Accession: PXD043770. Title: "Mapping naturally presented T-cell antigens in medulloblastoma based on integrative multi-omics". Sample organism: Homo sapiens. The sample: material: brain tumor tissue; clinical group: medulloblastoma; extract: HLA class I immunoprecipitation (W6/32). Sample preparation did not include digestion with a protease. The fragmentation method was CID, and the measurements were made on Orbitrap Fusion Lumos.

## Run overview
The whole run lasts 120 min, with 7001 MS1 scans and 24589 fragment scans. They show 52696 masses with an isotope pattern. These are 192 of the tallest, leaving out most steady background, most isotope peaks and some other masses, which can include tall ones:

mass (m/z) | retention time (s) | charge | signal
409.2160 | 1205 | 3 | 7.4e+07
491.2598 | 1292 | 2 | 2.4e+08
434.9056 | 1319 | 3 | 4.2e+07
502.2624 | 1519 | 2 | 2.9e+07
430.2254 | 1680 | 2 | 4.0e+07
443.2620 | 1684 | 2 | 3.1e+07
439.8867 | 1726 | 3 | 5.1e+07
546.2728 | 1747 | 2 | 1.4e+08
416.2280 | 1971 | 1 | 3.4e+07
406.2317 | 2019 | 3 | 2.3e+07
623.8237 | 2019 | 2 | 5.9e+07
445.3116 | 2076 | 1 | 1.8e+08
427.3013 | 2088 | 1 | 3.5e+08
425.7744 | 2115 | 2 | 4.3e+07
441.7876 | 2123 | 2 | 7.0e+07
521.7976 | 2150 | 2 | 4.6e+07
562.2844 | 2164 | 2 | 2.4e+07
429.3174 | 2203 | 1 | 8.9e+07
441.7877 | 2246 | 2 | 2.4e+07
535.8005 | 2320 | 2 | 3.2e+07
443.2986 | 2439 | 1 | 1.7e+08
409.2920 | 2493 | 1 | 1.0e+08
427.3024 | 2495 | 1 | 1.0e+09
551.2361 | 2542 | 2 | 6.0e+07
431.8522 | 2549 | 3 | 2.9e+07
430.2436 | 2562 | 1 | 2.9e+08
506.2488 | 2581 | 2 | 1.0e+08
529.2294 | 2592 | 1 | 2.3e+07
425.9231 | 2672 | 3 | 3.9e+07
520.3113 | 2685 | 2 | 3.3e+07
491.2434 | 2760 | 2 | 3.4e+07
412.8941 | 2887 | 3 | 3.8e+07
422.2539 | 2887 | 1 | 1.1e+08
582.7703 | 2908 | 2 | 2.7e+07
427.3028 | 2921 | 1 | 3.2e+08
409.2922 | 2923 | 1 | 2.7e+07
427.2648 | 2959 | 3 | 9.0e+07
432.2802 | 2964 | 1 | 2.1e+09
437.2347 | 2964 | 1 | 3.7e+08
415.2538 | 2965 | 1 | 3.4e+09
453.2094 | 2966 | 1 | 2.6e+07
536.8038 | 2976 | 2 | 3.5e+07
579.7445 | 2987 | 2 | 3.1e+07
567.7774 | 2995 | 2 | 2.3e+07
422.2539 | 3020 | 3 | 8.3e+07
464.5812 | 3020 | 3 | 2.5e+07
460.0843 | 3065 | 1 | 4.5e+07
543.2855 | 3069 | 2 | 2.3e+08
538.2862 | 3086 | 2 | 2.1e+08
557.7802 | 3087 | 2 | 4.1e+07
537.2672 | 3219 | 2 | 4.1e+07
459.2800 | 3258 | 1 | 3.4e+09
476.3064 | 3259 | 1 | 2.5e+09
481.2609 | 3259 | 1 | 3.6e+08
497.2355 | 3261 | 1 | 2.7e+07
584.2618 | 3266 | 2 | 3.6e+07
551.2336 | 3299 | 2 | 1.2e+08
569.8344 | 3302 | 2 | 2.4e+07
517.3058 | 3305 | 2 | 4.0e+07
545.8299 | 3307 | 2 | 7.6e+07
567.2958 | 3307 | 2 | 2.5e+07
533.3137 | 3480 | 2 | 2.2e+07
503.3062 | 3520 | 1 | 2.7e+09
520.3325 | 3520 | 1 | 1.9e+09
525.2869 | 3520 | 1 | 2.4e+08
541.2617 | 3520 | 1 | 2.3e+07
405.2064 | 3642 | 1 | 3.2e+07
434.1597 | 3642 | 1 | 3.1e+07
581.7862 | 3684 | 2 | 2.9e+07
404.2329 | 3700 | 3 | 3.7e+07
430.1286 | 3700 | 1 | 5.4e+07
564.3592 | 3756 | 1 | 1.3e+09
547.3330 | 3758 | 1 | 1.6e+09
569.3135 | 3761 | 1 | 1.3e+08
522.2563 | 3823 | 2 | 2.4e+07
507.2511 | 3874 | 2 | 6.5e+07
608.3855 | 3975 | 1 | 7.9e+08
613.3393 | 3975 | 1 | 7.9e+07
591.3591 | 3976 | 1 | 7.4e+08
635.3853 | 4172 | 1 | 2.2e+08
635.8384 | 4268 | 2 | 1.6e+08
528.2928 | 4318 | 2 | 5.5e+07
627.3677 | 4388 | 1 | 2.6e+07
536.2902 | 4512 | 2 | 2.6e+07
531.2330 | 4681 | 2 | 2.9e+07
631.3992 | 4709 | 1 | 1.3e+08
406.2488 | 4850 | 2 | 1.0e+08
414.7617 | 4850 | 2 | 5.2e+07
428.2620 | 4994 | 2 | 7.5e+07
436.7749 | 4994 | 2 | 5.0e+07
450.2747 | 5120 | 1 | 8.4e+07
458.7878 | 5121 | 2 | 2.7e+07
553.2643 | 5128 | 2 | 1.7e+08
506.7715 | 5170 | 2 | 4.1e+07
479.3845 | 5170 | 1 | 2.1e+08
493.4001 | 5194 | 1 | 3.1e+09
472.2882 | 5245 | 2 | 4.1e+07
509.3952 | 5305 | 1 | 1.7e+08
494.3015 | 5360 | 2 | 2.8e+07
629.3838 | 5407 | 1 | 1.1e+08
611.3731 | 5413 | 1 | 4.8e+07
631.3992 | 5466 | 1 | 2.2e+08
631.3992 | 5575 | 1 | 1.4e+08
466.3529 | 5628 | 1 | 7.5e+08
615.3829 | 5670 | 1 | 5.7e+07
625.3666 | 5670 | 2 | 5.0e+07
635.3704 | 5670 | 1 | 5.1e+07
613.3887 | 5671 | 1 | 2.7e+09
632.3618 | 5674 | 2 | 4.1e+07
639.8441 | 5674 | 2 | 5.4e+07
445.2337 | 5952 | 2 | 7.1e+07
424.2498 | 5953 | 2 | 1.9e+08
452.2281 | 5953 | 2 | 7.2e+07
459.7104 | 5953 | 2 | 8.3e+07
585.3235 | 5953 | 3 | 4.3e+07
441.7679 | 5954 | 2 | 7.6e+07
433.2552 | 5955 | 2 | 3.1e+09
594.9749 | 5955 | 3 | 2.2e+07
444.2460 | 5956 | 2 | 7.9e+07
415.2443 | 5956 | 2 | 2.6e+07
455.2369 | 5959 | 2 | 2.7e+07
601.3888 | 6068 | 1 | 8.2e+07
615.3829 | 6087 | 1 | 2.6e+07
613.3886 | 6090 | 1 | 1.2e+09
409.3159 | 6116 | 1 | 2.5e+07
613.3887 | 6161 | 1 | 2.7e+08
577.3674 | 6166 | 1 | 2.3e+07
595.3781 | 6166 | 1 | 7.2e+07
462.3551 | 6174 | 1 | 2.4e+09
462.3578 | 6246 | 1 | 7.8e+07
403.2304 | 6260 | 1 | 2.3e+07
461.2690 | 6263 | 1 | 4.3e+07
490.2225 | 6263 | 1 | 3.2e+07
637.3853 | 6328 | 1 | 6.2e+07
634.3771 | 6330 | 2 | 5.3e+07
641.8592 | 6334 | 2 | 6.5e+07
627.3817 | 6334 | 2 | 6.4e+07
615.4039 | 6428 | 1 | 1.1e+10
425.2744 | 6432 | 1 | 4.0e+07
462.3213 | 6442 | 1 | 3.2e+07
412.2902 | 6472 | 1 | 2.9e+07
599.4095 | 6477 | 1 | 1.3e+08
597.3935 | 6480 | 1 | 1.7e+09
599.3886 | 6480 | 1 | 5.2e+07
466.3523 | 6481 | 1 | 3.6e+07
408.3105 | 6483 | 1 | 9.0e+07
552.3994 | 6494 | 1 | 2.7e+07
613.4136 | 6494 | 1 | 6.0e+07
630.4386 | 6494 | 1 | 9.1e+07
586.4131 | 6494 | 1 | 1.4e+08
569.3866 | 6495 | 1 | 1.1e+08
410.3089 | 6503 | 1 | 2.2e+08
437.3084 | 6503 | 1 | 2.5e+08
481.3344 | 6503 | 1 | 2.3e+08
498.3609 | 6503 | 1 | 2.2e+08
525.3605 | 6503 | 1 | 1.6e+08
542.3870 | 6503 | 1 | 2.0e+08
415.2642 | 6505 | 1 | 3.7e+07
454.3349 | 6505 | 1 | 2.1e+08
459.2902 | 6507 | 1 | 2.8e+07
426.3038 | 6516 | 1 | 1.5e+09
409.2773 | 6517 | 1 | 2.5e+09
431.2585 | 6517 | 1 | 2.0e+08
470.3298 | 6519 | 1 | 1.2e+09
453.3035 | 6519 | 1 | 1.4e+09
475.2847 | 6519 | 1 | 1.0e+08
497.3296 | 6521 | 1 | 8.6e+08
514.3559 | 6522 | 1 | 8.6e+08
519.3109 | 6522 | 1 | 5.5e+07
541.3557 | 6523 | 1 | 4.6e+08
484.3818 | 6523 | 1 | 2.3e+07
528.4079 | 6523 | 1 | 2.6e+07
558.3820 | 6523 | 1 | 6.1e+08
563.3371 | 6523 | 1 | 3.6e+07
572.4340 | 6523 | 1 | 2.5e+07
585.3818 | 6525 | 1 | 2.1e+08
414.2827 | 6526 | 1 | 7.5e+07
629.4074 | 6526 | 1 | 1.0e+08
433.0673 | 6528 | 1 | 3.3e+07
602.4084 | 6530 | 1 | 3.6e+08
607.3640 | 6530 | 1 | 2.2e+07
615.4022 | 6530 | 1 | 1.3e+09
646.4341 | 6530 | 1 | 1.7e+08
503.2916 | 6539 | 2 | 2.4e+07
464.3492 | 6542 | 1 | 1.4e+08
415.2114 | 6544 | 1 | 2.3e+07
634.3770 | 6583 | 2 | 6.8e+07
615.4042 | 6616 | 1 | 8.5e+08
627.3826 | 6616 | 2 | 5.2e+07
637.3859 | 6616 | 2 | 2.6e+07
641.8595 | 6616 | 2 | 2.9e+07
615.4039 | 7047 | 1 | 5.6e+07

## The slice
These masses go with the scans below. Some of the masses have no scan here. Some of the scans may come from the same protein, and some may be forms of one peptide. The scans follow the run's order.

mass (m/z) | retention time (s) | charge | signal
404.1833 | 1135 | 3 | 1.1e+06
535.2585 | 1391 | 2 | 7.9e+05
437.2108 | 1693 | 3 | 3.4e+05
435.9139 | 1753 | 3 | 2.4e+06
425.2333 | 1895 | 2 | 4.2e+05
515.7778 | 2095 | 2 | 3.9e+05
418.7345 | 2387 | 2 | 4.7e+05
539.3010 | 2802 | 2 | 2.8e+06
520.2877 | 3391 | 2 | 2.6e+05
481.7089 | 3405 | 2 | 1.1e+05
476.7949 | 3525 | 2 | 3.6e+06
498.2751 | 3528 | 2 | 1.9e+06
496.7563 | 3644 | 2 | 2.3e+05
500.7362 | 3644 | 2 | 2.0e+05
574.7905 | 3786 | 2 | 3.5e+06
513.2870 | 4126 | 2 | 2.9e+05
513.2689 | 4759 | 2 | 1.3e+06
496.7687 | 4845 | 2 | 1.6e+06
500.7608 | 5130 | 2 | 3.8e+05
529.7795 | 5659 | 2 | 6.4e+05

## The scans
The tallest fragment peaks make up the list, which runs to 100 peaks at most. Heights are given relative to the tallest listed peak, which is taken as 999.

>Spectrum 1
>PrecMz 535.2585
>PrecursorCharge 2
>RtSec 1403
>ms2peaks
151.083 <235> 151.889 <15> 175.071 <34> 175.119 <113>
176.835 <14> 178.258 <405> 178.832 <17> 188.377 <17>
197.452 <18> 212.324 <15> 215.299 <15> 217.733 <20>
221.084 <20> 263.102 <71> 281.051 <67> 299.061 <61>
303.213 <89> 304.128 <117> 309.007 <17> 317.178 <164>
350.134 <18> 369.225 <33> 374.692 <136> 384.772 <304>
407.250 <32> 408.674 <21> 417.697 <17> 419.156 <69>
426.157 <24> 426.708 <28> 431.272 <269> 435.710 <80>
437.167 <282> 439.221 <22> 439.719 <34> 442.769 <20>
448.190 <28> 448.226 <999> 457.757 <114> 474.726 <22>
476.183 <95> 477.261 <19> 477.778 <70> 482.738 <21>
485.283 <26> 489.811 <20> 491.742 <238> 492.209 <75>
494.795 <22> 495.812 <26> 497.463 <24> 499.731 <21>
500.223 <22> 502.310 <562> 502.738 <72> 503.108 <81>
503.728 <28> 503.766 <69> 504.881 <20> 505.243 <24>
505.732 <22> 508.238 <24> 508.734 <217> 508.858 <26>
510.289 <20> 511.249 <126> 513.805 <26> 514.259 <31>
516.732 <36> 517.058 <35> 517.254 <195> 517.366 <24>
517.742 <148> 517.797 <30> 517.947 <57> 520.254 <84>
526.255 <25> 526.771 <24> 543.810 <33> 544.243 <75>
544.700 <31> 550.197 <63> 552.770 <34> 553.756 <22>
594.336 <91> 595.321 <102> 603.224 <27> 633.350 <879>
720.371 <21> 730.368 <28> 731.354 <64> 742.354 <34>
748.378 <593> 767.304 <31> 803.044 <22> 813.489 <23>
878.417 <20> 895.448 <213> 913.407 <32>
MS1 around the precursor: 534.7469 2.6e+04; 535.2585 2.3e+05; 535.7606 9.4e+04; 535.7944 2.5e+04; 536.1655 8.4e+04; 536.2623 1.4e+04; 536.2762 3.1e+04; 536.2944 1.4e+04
Possible identities: {"SSFDMAQKR": 0.99}
Protein: Regulator of G-protein signaling 5 (RGS5, O15539)
Identified fragments:
175.07: b2
175.12: y1
263.10: int FD
303.21: y2
304.13: b3-H2O
317.18: y5^2
350.13: int SFD
374.69: y6^2
419.16: b4-H2O
431.27: y3
437.17: b4
439.22: y7-H2O^2
448.23: y7^2
482.74: y8-H2O^2
485.28: y4-NH3
491.74: y8^2
502.31: y4
526.26: p-H2O^2
550.20: b5-H2O
633.35: y5
730.37: y6-H2O
731.35: y6-NH3
748.38: y6
767.30: b7
878.42: y7-NH3
895.45: y7

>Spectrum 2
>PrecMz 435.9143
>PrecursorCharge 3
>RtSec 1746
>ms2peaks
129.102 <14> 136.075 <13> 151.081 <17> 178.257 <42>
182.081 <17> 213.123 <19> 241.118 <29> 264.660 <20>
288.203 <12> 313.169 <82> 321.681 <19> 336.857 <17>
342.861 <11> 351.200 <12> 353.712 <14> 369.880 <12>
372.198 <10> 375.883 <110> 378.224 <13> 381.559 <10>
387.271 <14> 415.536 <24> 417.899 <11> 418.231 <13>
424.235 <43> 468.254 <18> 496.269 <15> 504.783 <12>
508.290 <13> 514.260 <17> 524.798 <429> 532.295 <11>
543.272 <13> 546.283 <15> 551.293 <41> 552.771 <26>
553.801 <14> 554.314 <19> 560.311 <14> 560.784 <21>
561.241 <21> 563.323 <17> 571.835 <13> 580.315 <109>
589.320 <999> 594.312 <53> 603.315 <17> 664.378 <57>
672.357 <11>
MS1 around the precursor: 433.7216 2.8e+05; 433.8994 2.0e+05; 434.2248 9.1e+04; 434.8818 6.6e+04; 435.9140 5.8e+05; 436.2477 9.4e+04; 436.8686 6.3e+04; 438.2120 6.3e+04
Possible identities: {"KEIRDINRVY": 0.99}
Protein: Annexin A1 (ANXA1, P04083)
Identified fragments:
136.08: imm. Y
182.08: y1
241.12: b2-NH3
313.17: b5-NH3^2
321.68: b5^2
378.22: b6^2
468.25: y7^2
504.78: b8-NH3^2
514.26: int EIRD
524.80: y8^2
551.29: y4
554.31: b9-NH3^2
580.32: y9-H2O^2
589.32: y9^2
664.38: y5

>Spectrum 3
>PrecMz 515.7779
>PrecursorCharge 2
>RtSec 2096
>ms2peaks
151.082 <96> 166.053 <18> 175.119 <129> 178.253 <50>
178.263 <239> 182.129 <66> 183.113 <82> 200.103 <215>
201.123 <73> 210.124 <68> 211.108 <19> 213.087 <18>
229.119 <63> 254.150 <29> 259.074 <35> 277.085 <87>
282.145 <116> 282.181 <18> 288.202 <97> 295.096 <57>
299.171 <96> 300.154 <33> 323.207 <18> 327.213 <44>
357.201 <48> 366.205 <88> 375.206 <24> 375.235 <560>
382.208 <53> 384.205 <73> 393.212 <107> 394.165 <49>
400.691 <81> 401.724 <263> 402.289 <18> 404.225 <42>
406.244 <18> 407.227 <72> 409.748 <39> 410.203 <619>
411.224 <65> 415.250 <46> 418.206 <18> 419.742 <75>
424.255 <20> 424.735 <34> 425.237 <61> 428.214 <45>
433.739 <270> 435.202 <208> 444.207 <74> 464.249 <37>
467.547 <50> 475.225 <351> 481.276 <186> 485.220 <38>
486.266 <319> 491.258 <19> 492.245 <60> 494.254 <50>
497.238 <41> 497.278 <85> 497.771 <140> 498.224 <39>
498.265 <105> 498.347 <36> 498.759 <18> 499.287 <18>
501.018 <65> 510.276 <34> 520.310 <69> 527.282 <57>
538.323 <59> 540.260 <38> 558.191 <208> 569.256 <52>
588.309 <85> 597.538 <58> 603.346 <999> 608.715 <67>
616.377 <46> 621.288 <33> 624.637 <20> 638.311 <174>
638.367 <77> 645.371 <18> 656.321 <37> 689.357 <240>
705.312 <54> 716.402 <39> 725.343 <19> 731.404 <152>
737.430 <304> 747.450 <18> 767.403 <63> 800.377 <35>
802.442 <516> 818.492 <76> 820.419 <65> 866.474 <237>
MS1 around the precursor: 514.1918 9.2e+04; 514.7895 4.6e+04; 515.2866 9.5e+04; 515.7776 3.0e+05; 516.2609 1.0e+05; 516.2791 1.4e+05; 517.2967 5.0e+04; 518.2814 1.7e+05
Possible identities: {"EVAQVESLR": 0.99}
Protein: Nucleoprotein TPR (TPR, P12270)
Identified fragments:
175.12: y1
200.10: int AQ
201.12: a2
211.11: b2-H2O
229.12: b2
282.15: b3-H2O
288.20: y2
299.17: int VAQ
300.15: b3
357.20: y6-H2O^2
366.21: y6^2
375.24: y3
393.21: y7-NH3^2
401.72: y7^2
410.20: b4-H2O
428.21: b4
444.21: int QVES
486.27: y4-H2O
499.29: a5
527.28: b5
603.35: y5
638.31: b6-H2O
656.32: b6
725.34: b7-H2O
731.40: y6
802.44: y7
Likely also present: QVITIGNER, charge 2, m/z 515.29; its peaks: y3 418.21, y4 475.23, y5 588.31, y6 689.36

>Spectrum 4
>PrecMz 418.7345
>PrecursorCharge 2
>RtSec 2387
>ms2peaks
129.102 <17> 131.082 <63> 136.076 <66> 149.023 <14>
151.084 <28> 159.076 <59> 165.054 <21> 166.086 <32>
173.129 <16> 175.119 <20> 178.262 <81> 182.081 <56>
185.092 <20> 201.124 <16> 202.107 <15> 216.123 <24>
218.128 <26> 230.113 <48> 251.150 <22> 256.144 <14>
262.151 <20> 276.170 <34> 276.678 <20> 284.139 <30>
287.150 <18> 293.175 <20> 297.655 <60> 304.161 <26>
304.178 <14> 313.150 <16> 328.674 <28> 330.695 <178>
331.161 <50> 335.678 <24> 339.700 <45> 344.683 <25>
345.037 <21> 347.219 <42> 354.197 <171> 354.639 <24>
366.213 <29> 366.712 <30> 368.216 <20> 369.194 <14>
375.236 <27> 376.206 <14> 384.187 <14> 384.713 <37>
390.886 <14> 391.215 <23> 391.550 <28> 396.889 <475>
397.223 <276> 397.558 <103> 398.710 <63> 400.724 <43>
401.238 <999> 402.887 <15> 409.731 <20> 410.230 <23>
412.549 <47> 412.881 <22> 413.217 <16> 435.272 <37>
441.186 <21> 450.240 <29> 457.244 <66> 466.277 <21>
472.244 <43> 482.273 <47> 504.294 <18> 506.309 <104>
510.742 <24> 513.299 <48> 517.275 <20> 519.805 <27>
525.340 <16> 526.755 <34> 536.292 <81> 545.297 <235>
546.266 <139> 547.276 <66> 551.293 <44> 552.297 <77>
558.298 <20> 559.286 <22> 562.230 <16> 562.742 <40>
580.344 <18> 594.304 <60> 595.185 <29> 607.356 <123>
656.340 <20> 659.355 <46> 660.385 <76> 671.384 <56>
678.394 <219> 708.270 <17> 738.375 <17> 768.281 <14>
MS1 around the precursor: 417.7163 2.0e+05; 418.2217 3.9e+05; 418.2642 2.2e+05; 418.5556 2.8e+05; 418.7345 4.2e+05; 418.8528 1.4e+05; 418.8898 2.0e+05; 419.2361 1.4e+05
Possible identities: {"SAATARLF": 0.99}
Protein: Ceramide synthase 1 (CERS1, P27544)
Identified fragments:
131.08: a2
159.08: b2
166.09: y1
230.11: b3
313.15: b4-H2O
330.70: y6-H2O^2
331.16: b4
339.70: y6^2
366.21: y7-H2O^2
384.19: b5-H2O
409.73: p-H2O^2
435.27: y3
506.31: y4
558.30: b6
607.36: y5
660.39: y6-H2O
671.38: b7
678.39: y6

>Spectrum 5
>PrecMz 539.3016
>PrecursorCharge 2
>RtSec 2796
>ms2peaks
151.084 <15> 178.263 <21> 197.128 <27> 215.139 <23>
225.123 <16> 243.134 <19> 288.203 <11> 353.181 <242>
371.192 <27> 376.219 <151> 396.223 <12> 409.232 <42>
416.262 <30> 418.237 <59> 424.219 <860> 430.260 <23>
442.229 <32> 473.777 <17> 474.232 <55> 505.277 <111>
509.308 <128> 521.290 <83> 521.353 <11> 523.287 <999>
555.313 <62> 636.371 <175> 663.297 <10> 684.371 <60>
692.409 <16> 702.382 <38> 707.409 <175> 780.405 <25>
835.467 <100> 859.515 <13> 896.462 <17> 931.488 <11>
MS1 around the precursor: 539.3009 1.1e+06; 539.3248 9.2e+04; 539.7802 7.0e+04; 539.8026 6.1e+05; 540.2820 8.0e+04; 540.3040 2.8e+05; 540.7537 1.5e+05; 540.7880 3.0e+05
Possible identities: {"EIQAIFTQK": 0.99}
Protein: Serine/threonine-protein kinase PINK1, mitochondrial (PINK1, Q9BXM7)
Identified fragments:
215.14: a2
225.12: b2-H2O
243.13: b2
353.18: b3-H2O
371.19: b3
376.22: y3
409.23: y7-H2O^2
418.24: y7^2
424.22: b4-H2O
442.23: b4
505.28: y4-H2O
523.29: y4
555.31: b5
636.37: y5
684.37: b6-H2O
702.38: b6
707.41: y6
835.47: y7
931.49: b8

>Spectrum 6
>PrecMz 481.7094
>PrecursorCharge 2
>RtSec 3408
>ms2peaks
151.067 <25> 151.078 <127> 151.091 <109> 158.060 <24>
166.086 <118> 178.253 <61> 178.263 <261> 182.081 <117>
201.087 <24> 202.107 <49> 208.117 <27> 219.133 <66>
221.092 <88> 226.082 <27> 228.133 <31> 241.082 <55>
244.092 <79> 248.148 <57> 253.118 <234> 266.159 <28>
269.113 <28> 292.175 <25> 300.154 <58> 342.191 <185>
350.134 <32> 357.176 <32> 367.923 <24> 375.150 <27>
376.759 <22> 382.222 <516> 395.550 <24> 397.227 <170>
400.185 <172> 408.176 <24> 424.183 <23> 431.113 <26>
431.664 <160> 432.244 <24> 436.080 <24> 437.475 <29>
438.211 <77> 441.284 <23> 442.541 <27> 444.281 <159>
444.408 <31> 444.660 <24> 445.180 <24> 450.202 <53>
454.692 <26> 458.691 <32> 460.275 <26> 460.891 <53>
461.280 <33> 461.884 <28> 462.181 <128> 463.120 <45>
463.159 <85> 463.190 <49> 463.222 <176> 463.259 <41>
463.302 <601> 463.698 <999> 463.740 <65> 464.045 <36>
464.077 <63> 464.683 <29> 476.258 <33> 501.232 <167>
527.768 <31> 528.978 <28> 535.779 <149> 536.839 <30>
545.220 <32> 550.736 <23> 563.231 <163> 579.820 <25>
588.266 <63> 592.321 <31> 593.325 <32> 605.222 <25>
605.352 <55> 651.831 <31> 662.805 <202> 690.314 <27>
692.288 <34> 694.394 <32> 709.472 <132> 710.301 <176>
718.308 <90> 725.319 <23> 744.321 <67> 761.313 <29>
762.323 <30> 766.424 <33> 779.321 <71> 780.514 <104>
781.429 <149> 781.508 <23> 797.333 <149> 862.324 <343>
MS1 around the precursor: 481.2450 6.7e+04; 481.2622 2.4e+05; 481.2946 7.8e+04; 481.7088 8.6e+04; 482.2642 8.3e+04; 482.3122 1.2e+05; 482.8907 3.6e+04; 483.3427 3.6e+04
Possible identities: {"AESSSTFSF": 0.99}
Protein: Supervillin (SVIL, O95425)
Identified fragments:
166.09: y1
201.09: b2
253.12: y2
375.15: b4
400.19: y3
462.18: b5
501.23: y4
545.22: b6-H2O
563.23: b6
588.27: y5
692.29: b7-H2O
710.30: b7
744.32: y7-H2O
762.32: y7
779.32: b8-H2O
797.33: b8

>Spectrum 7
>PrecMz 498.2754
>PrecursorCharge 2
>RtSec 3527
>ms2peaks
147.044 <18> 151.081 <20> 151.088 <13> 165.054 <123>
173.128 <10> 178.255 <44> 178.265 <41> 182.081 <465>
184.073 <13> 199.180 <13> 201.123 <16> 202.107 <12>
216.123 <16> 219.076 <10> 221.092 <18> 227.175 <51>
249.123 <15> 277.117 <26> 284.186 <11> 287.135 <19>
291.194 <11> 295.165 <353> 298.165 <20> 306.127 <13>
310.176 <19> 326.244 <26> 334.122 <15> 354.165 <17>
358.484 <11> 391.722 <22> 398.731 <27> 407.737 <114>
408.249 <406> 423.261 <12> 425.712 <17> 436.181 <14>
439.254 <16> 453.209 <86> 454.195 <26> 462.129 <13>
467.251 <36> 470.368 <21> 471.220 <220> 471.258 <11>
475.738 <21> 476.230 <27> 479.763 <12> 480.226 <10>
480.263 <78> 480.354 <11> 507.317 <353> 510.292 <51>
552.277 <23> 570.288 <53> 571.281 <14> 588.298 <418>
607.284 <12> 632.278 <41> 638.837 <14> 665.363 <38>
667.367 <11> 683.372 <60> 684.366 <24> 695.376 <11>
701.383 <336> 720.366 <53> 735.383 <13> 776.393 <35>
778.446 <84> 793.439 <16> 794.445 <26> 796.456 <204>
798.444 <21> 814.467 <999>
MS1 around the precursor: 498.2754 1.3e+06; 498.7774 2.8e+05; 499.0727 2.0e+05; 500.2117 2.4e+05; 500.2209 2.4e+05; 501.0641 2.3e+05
Possible identities: {"TTTGQVLLY": 0.99}
Protein: Nucleolar protein 10 (NOL10, Q9BSC4)
Identified fragments:
182.08: y1
199.18: int LL-CO
227.18: int LL
287.14: int TGQ
295.17: y2
326.24: int VLL
408.25: y3
471.22: b5-H2O
507.32: y4
570.29: b6-H2O
588.30: b6
683.37: b7-H2O
701.38: b7
793.44: y7
796.46: b8-H2O
814.47: b8

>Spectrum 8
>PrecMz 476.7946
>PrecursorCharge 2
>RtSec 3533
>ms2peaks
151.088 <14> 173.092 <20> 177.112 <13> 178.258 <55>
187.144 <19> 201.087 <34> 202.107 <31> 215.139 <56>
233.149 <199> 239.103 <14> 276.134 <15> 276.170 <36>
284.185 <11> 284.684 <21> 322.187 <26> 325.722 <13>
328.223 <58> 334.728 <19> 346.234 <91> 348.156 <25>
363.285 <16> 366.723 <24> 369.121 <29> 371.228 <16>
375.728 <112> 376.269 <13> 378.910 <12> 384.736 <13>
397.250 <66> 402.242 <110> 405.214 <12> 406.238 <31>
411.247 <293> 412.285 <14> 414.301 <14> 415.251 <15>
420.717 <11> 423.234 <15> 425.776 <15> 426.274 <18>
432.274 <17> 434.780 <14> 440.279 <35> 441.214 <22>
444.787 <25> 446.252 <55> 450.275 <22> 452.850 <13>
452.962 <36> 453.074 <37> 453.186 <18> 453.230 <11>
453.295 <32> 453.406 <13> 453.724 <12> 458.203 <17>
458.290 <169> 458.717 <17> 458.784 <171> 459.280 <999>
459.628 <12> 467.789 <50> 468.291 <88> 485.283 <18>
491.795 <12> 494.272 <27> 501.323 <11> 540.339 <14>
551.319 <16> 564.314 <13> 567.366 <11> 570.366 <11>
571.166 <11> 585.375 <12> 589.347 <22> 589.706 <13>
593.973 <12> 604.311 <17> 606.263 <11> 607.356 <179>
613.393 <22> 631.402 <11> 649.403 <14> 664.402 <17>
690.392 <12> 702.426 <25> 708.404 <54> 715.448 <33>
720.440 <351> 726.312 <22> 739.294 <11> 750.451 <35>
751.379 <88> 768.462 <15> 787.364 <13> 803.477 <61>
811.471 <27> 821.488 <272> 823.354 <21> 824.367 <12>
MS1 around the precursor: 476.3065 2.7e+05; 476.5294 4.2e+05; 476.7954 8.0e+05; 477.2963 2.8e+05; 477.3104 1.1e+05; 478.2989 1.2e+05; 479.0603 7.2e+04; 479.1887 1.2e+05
Possible identities: {"AIHTAILTL": 0.99}
Protein: Proteasome subunit alpha type-2 (PSMA2, P25787)
Identified fragments:
173.09: int TA
215.14: y2-H2O
233.15: y2
322.19: b3
328.22: y3-H2O
346.23: y3
375.73: y7-H2O^2
384.74: y7^2
402.24: b8-H2O^2
411.25: b8^2
423.23: b4
432.27: y8-H2O^2
467.79: p-H2O^2
494.27: b5
589.35: b6-H2O
607.36: b6
613.39: y6-H2O
631.40: y6
702.43: b7-H2O
720.44: b7
750.45: y7-H2O
768.46: y7
803.48: b8-H2O
821.49: b8
Likely also present: AAFLKAIGY, charge 2, m/z 477.28; its peaks: y2 239.10, y5 551.32, y6 664.40, b7 715.45, y7 811.47

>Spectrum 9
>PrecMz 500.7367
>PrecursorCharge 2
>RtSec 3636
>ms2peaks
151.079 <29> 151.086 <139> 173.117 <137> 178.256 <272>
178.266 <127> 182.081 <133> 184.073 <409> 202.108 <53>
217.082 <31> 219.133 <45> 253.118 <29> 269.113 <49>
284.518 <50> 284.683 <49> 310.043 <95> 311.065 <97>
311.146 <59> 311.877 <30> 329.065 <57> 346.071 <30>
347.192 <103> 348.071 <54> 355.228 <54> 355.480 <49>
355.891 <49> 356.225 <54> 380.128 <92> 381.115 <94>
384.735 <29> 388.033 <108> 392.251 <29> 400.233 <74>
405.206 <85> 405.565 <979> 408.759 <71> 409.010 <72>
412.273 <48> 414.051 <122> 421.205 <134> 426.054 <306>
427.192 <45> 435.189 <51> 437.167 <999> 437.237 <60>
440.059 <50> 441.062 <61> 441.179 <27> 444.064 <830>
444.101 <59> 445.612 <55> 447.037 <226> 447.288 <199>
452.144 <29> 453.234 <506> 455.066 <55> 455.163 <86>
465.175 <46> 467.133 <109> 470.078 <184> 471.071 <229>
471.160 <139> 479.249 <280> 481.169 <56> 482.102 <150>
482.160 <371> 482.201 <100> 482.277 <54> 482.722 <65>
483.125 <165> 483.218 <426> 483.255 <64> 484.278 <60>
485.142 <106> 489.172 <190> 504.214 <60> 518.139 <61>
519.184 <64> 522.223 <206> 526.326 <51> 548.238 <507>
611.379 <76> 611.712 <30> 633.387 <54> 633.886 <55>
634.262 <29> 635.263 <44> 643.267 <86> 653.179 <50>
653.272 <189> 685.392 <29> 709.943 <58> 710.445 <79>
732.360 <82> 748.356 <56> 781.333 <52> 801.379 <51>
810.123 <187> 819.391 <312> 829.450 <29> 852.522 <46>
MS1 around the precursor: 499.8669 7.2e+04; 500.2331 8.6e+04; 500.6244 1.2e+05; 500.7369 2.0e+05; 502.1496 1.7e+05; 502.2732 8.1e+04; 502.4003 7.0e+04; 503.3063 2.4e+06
Possible identities: {"VSM(+15.99)DVSLAY": 0.70}
Protein: Protein wntless homolog (WLS, Q5T9L3), if the peptide is right
Identified fragments:
182.08: y1
253.12: y2
453.23: y4
548.24: b5
748.36: b7
801.38: b8-H2O
819.39: b8

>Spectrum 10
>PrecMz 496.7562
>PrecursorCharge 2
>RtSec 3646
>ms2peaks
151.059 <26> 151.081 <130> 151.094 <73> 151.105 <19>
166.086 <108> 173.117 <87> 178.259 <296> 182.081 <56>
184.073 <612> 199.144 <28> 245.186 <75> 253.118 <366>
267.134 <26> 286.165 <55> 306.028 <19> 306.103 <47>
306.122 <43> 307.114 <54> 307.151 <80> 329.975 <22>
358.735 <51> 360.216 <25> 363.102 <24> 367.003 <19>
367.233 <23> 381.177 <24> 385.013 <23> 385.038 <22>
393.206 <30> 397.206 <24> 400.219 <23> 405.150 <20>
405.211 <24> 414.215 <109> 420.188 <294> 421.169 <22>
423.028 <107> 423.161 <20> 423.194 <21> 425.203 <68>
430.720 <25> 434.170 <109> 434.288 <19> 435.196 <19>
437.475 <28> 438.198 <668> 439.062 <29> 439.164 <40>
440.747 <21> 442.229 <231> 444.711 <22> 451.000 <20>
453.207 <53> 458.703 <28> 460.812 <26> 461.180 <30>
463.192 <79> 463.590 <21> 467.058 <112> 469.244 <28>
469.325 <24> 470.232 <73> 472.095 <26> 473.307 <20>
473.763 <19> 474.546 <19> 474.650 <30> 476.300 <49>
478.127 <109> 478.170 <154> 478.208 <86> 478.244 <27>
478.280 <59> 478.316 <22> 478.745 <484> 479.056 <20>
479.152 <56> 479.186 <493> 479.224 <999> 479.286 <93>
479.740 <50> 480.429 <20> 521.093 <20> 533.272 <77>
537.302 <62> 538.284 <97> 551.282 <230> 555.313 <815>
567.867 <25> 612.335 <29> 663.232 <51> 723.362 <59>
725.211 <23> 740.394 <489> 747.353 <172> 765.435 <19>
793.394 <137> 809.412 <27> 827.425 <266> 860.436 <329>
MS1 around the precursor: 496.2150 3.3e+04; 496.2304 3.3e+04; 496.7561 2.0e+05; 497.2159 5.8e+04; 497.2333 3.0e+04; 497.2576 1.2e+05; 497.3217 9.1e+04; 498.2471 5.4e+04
Possible identities: {"QEALIGQSF": 0.99}
Protein: Protein DOP1B (DOP1B, Q9Y3R5)
Identified fragments:
166.09: y1
253.12: y2
381.18: y3
420.19: y4-H2O
421.17: y4-NH3
425.20: b4-NH3
438.20: y4
442.23: b4
533.27: y5-H2O
537.30: b5-H2O
538.28: b5-NH3
551.28: y5
555.31: b5
612.34: b6
723.36: b7-NH3
740.39: b7
809.41: b8-H2O
827.43: b8

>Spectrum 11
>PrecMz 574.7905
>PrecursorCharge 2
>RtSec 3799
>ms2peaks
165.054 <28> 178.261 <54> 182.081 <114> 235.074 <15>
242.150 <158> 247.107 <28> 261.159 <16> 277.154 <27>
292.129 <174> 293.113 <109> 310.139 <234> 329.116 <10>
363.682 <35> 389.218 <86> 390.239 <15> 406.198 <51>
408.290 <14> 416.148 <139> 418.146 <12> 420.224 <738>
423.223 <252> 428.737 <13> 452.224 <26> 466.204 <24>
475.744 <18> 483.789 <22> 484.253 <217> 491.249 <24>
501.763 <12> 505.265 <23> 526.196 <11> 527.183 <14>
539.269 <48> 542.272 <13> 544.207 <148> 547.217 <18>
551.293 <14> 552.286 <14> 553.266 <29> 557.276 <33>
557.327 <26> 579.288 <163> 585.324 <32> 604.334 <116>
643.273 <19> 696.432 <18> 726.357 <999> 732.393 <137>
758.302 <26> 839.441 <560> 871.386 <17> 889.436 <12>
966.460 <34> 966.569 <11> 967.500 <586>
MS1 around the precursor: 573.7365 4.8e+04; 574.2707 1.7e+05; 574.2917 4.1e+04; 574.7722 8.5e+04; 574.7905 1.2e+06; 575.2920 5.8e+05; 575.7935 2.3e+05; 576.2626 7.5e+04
Possible identities: {"HVNDLFLQY": 0.99}
Protein: Protein fantom (RPGRIP1L, Q68CZ1)
Identified fragments:
182.08: y1
242.15: int LQ
261.16: int LF
292.13: y2-H2O
293.11: y2-NH3
310.14: y2
363.68: b6^2
389.22: int FLQ
406.20: y3-NH3
420.22: b7^2
423.22: y3
466.20: b4
475.74: b8-NH3^2
484.25: b8^2
551.29: a5
553.27: y4-NH3
579.29: b5
726.36: b6
839.44: b7
967.50: b8

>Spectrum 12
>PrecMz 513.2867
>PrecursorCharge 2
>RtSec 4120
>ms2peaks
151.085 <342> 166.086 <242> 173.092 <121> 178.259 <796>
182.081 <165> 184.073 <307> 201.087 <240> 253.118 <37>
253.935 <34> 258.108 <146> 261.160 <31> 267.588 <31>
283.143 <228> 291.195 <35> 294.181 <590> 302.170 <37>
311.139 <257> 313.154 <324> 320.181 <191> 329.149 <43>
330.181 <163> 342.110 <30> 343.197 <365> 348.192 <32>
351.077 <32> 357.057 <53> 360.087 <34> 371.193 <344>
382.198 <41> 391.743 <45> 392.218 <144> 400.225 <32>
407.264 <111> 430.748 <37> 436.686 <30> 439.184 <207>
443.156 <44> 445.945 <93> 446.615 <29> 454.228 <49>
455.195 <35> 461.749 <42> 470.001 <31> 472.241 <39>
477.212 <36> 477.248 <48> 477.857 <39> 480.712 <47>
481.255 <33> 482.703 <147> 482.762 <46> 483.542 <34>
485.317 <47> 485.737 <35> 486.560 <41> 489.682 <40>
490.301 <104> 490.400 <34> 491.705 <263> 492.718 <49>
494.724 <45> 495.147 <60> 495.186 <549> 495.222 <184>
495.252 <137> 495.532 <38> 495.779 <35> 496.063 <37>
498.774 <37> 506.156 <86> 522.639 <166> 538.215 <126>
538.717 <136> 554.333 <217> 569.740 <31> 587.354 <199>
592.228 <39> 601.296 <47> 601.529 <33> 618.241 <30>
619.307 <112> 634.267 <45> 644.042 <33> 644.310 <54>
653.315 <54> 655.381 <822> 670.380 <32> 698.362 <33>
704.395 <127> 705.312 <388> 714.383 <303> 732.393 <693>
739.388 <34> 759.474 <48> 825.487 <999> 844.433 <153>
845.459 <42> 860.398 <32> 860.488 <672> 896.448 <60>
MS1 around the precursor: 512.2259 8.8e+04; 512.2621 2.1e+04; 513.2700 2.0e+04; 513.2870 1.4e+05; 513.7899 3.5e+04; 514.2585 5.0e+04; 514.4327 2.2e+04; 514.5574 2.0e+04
Possible identities: {"AEGITFIKF": 0.99}
Protein: Thioredoxin domain-containing protein 5 (TXNDC5, Q8NBS9)
Identified fragments:
166.09: y1
173.09: a2
201.09: b2
258.11: b3
261.16: int FI
294.18: y2
343.20: a4
371.19: b4
407.26: y3
430.75: b8^2
454.23: b5-H2O
472.24: b5
490.30: int TFIK
554.33: y4
601.30: b6-H2O
619.31: b6
655.38: y5
704.40: a7
714.38: b7-H2O
732.39: b7
825.49: y7
860.49: b8

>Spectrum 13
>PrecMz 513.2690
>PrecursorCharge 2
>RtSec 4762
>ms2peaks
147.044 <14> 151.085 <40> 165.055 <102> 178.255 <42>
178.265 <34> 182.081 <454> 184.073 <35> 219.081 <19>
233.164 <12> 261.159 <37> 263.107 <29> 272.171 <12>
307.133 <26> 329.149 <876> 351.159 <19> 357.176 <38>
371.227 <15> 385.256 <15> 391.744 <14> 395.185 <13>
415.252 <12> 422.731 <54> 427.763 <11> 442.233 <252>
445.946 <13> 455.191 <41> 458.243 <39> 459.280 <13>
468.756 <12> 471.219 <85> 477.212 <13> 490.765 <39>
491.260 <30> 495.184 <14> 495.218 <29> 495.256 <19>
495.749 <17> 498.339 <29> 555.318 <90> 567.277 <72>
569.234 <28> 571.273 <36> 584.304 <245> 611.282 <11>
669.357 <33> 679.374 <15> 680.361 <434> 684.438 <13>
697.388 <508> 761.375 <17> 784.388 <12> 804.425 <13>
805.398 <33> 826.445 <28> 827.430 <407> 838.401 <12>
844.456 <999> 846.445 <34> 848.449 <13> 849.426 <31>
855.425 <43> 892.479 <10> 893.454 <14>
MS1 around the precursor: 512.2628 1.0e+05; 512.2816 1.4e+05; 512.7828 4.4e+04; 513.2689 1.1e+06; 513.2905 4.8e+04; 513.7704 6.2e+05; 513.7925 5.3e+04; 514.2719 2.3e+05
Possible identities: {"AVADNLLFY": 0.99}
Protein: Laminin subunit alpha-2 (LAMA2, P24043)
Identified fragments:
182.08: y1
233.16: int LF-CO
261.16: int LF
329.15: y2
357.18: b4
442.23: y3
471.22: b5
555.32: y4
567.28: b6-NH3
584.30: b6
669.36: y5
679.37: b7-H2O
680.36: b7-NH3
697.39: b7
784.39: y6
826.45: b8-H2O
827.43: b8-NH3
838.40: y7-NH3
844.46: b8
855.43: y7

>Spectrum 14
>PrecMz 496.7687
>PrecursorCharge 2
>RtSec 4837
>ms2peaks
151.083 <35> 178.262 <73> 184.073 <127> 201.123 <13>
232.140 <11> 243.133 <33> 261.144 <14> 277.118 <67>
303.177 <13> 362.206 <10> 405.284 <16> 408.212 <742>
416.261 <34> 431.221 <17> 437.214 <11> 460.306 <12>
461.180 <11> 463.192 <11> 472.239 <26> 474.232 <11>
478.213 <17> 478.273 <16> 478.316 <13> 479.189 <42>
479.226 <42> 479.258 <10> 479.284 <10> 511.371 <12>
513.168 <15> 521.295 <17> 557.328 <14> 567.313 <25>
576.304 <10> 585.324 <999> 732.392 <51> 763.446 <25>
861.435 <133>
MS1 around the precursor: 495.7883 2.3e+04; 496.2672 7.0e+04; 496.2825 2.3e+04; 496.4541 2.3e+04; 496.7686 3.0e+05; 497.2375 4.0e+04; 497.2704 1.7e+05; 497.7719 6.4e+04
Possible identities: {"AITEGIFEL": 0.80, "VVSDAIFEL": 0.10}
Different peptides fit this precursor.
Identified fragments for the first candidate:
243.13: y2-H2O
261.14: y2
277.12: int FE
408.21: y3
472.24: b5
521.30: y4
557.33: a6
567.31: b6-H2O
585.32: b6
732.39: b7
861.44: b8

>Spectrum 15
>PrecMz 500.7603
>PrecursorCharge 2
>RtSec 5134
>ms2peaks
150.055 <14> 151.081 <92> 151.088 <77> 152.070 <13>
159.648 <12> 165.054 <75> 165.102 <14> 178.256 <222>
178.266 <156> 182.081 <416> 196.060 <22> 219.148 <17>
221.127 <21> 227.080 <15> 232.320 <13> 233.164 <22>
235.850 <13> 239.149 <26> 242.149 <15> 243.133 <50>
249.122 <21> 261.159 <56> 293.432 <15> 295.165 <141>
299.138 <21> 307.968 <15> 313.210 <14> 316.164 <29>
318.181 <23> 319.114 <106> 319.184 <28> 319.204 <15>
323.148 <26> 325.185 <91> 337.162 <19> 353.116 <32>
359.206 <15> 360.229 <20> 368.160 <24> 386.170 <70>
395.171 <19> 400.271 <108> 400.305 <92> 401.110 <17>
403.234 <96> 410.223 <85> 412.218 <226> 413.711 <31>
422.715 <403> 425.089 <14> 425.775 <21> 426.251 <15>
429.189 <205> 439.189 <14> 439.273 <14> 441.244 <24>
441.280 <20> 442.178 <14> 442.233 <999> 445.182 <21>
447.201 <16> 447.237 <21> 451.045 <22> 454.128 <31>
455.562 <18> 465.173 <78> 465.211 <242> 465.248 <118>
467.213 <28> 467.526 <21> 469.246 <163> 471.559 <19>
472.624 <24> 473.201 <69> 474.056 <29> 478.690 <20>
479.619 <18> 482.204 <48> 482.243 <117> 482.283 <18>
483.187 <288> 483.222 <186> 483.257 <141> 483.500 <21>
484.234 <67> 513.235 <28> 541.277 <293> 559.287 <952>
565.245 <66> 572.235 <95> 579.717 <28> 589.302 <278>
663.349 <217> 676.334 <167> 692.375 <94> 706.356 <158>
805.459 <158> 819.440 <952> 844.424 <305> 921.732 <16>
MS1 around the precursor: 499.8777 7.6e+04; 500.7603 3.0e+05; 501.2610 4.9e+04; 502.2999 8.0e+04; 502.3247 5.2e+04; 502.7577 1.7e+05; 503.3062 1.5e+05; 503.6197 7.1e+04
Possible identities: {"GVPASFFLY": 0.99}
Protein: MAP kinase-activating death domain protein (MADD, Q8WXG6)
Identified fragments:
182.08: y1
233.16: int FL-CO
261.16: int FL
295.17: y2
325.19: b4
412.22: b5
442.23: y3
541.28: b6-H2O
559.29: b6
589.30: y4
663.35: int PASFFL
676.33: y5
706.36: b7
819.44: b8
844.42: y7

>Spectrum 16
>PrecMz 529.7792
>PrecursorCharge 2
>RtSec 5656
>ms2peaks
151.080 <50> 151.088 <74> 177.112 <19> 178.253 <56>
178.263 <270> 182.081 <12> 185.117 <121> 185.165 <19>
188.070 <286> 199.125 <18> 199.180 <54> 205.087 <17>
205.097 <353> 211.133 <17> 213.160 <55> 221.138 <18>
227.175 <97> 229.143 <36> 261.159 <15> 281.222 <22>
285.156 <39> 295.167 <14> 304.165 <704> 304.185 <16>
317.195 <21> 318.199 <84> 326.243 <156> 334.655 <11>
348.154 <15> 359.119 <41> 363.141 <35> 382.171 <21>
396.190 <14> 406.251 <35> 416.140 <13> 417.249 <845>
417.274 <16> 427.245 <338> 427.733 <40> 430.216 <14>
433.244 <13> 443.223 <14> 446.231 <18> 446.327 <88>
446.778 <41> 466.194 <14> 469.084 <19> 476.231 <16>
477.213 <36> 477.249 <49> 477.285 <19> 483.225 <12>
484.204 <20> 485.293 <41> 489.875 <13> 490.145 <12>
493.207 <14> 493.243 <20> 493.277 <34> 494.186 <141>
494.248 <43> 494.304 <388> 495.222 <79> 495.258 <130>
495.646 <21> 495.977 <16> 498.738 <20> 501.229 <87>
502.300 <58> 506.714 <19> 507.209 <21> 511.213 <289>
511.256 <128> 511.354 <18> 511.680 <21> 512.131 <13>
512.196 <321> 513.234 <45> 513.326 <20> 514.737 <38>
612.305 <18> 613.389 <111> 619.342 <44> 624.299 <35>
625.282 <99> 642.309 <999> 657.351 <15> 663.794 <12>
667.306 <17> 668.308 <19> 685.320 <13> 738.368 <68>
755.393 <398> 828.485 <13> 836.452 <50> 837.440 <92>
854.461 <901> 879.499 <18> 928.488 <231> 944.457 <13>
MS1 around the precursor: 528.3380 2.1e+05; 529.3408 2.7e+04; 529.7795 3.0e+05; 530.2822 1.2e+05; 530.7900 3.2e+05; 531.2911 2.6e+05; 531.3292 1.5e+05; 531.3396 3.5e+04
Possible identities: {"DENGLIIVW": 0.99}
Protein: WD repeat-containing protein 35 (WDR35, Q9P2L0)
Identified fragments:
185.17: int IV-CO
199.18: int LI-CO
205.10: y1
213.16: int IV
227.18: int LI
285.16: int NGL
304.17: y2
326.24: int IIV
359.12: b3
416.14: b4
417.25: y3
511.21: b5-H2O
512.20: b5-NH3
624.30: b6-H2O
625.28: b6-NH3
642.31: b6
738.37: b7-NH3
755.39: b7
836.45: b8-H2O
837.44: b8-NH3
854.46: b8

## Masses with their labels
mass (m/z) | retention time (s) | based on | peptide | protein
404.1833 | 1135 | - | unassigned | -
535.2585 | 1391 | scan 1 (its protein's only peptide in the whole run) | SSFDMAQKR | RGS5 (rests on one peptide)
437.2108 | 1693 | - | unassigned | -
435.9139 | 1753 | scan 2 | KEIRDINRVY | ANXA1
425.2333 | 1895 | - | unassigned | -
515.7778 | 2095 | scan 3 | EVAQVESLR | TPR
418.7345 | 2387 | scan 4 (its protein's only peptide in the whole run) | SAATARLF | CERS1 (rests on one peptide)
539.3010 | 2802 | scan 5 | EIQAIFTQK | PINK1
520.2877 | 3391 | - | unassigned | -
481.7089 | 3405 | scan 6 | AESSSTFSF | SVIL
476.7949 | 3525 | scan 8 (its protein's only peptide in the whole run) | AIHTAILTL | PSMA2 (rests on one peptide)
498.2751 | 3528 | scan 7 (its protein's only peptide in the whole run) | TTTGQVLLY | NOL10 (rests on one peptide)
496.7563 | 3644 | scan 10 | QEALIGQSF | DOP1B
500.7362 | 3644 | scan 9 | VSM(+15.99)DVSLAY (uncertain) | WLS, if the peptide is right
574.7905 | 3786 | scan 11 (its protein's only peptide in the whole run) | HVNDLFLQY | RPGRIP1L (rests on one peptide)
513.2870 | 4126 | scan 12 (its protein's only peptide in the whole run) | AEGITFIKF | TXNDC5 (rests on one peptide)
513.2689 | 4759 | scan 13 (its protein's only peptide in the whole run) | AVADNLLFY | LAMA2 (rests on one peptide)
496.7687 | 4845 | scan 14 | AITEGIFEL (uncertain) | -
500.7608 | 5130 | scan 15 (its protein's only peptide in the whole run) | GVPASFFLY | MADD (rests on one peptide)
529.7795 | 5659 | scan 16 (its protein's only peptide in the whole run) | DENGLIIVW | WDR35 (rests on one peptide)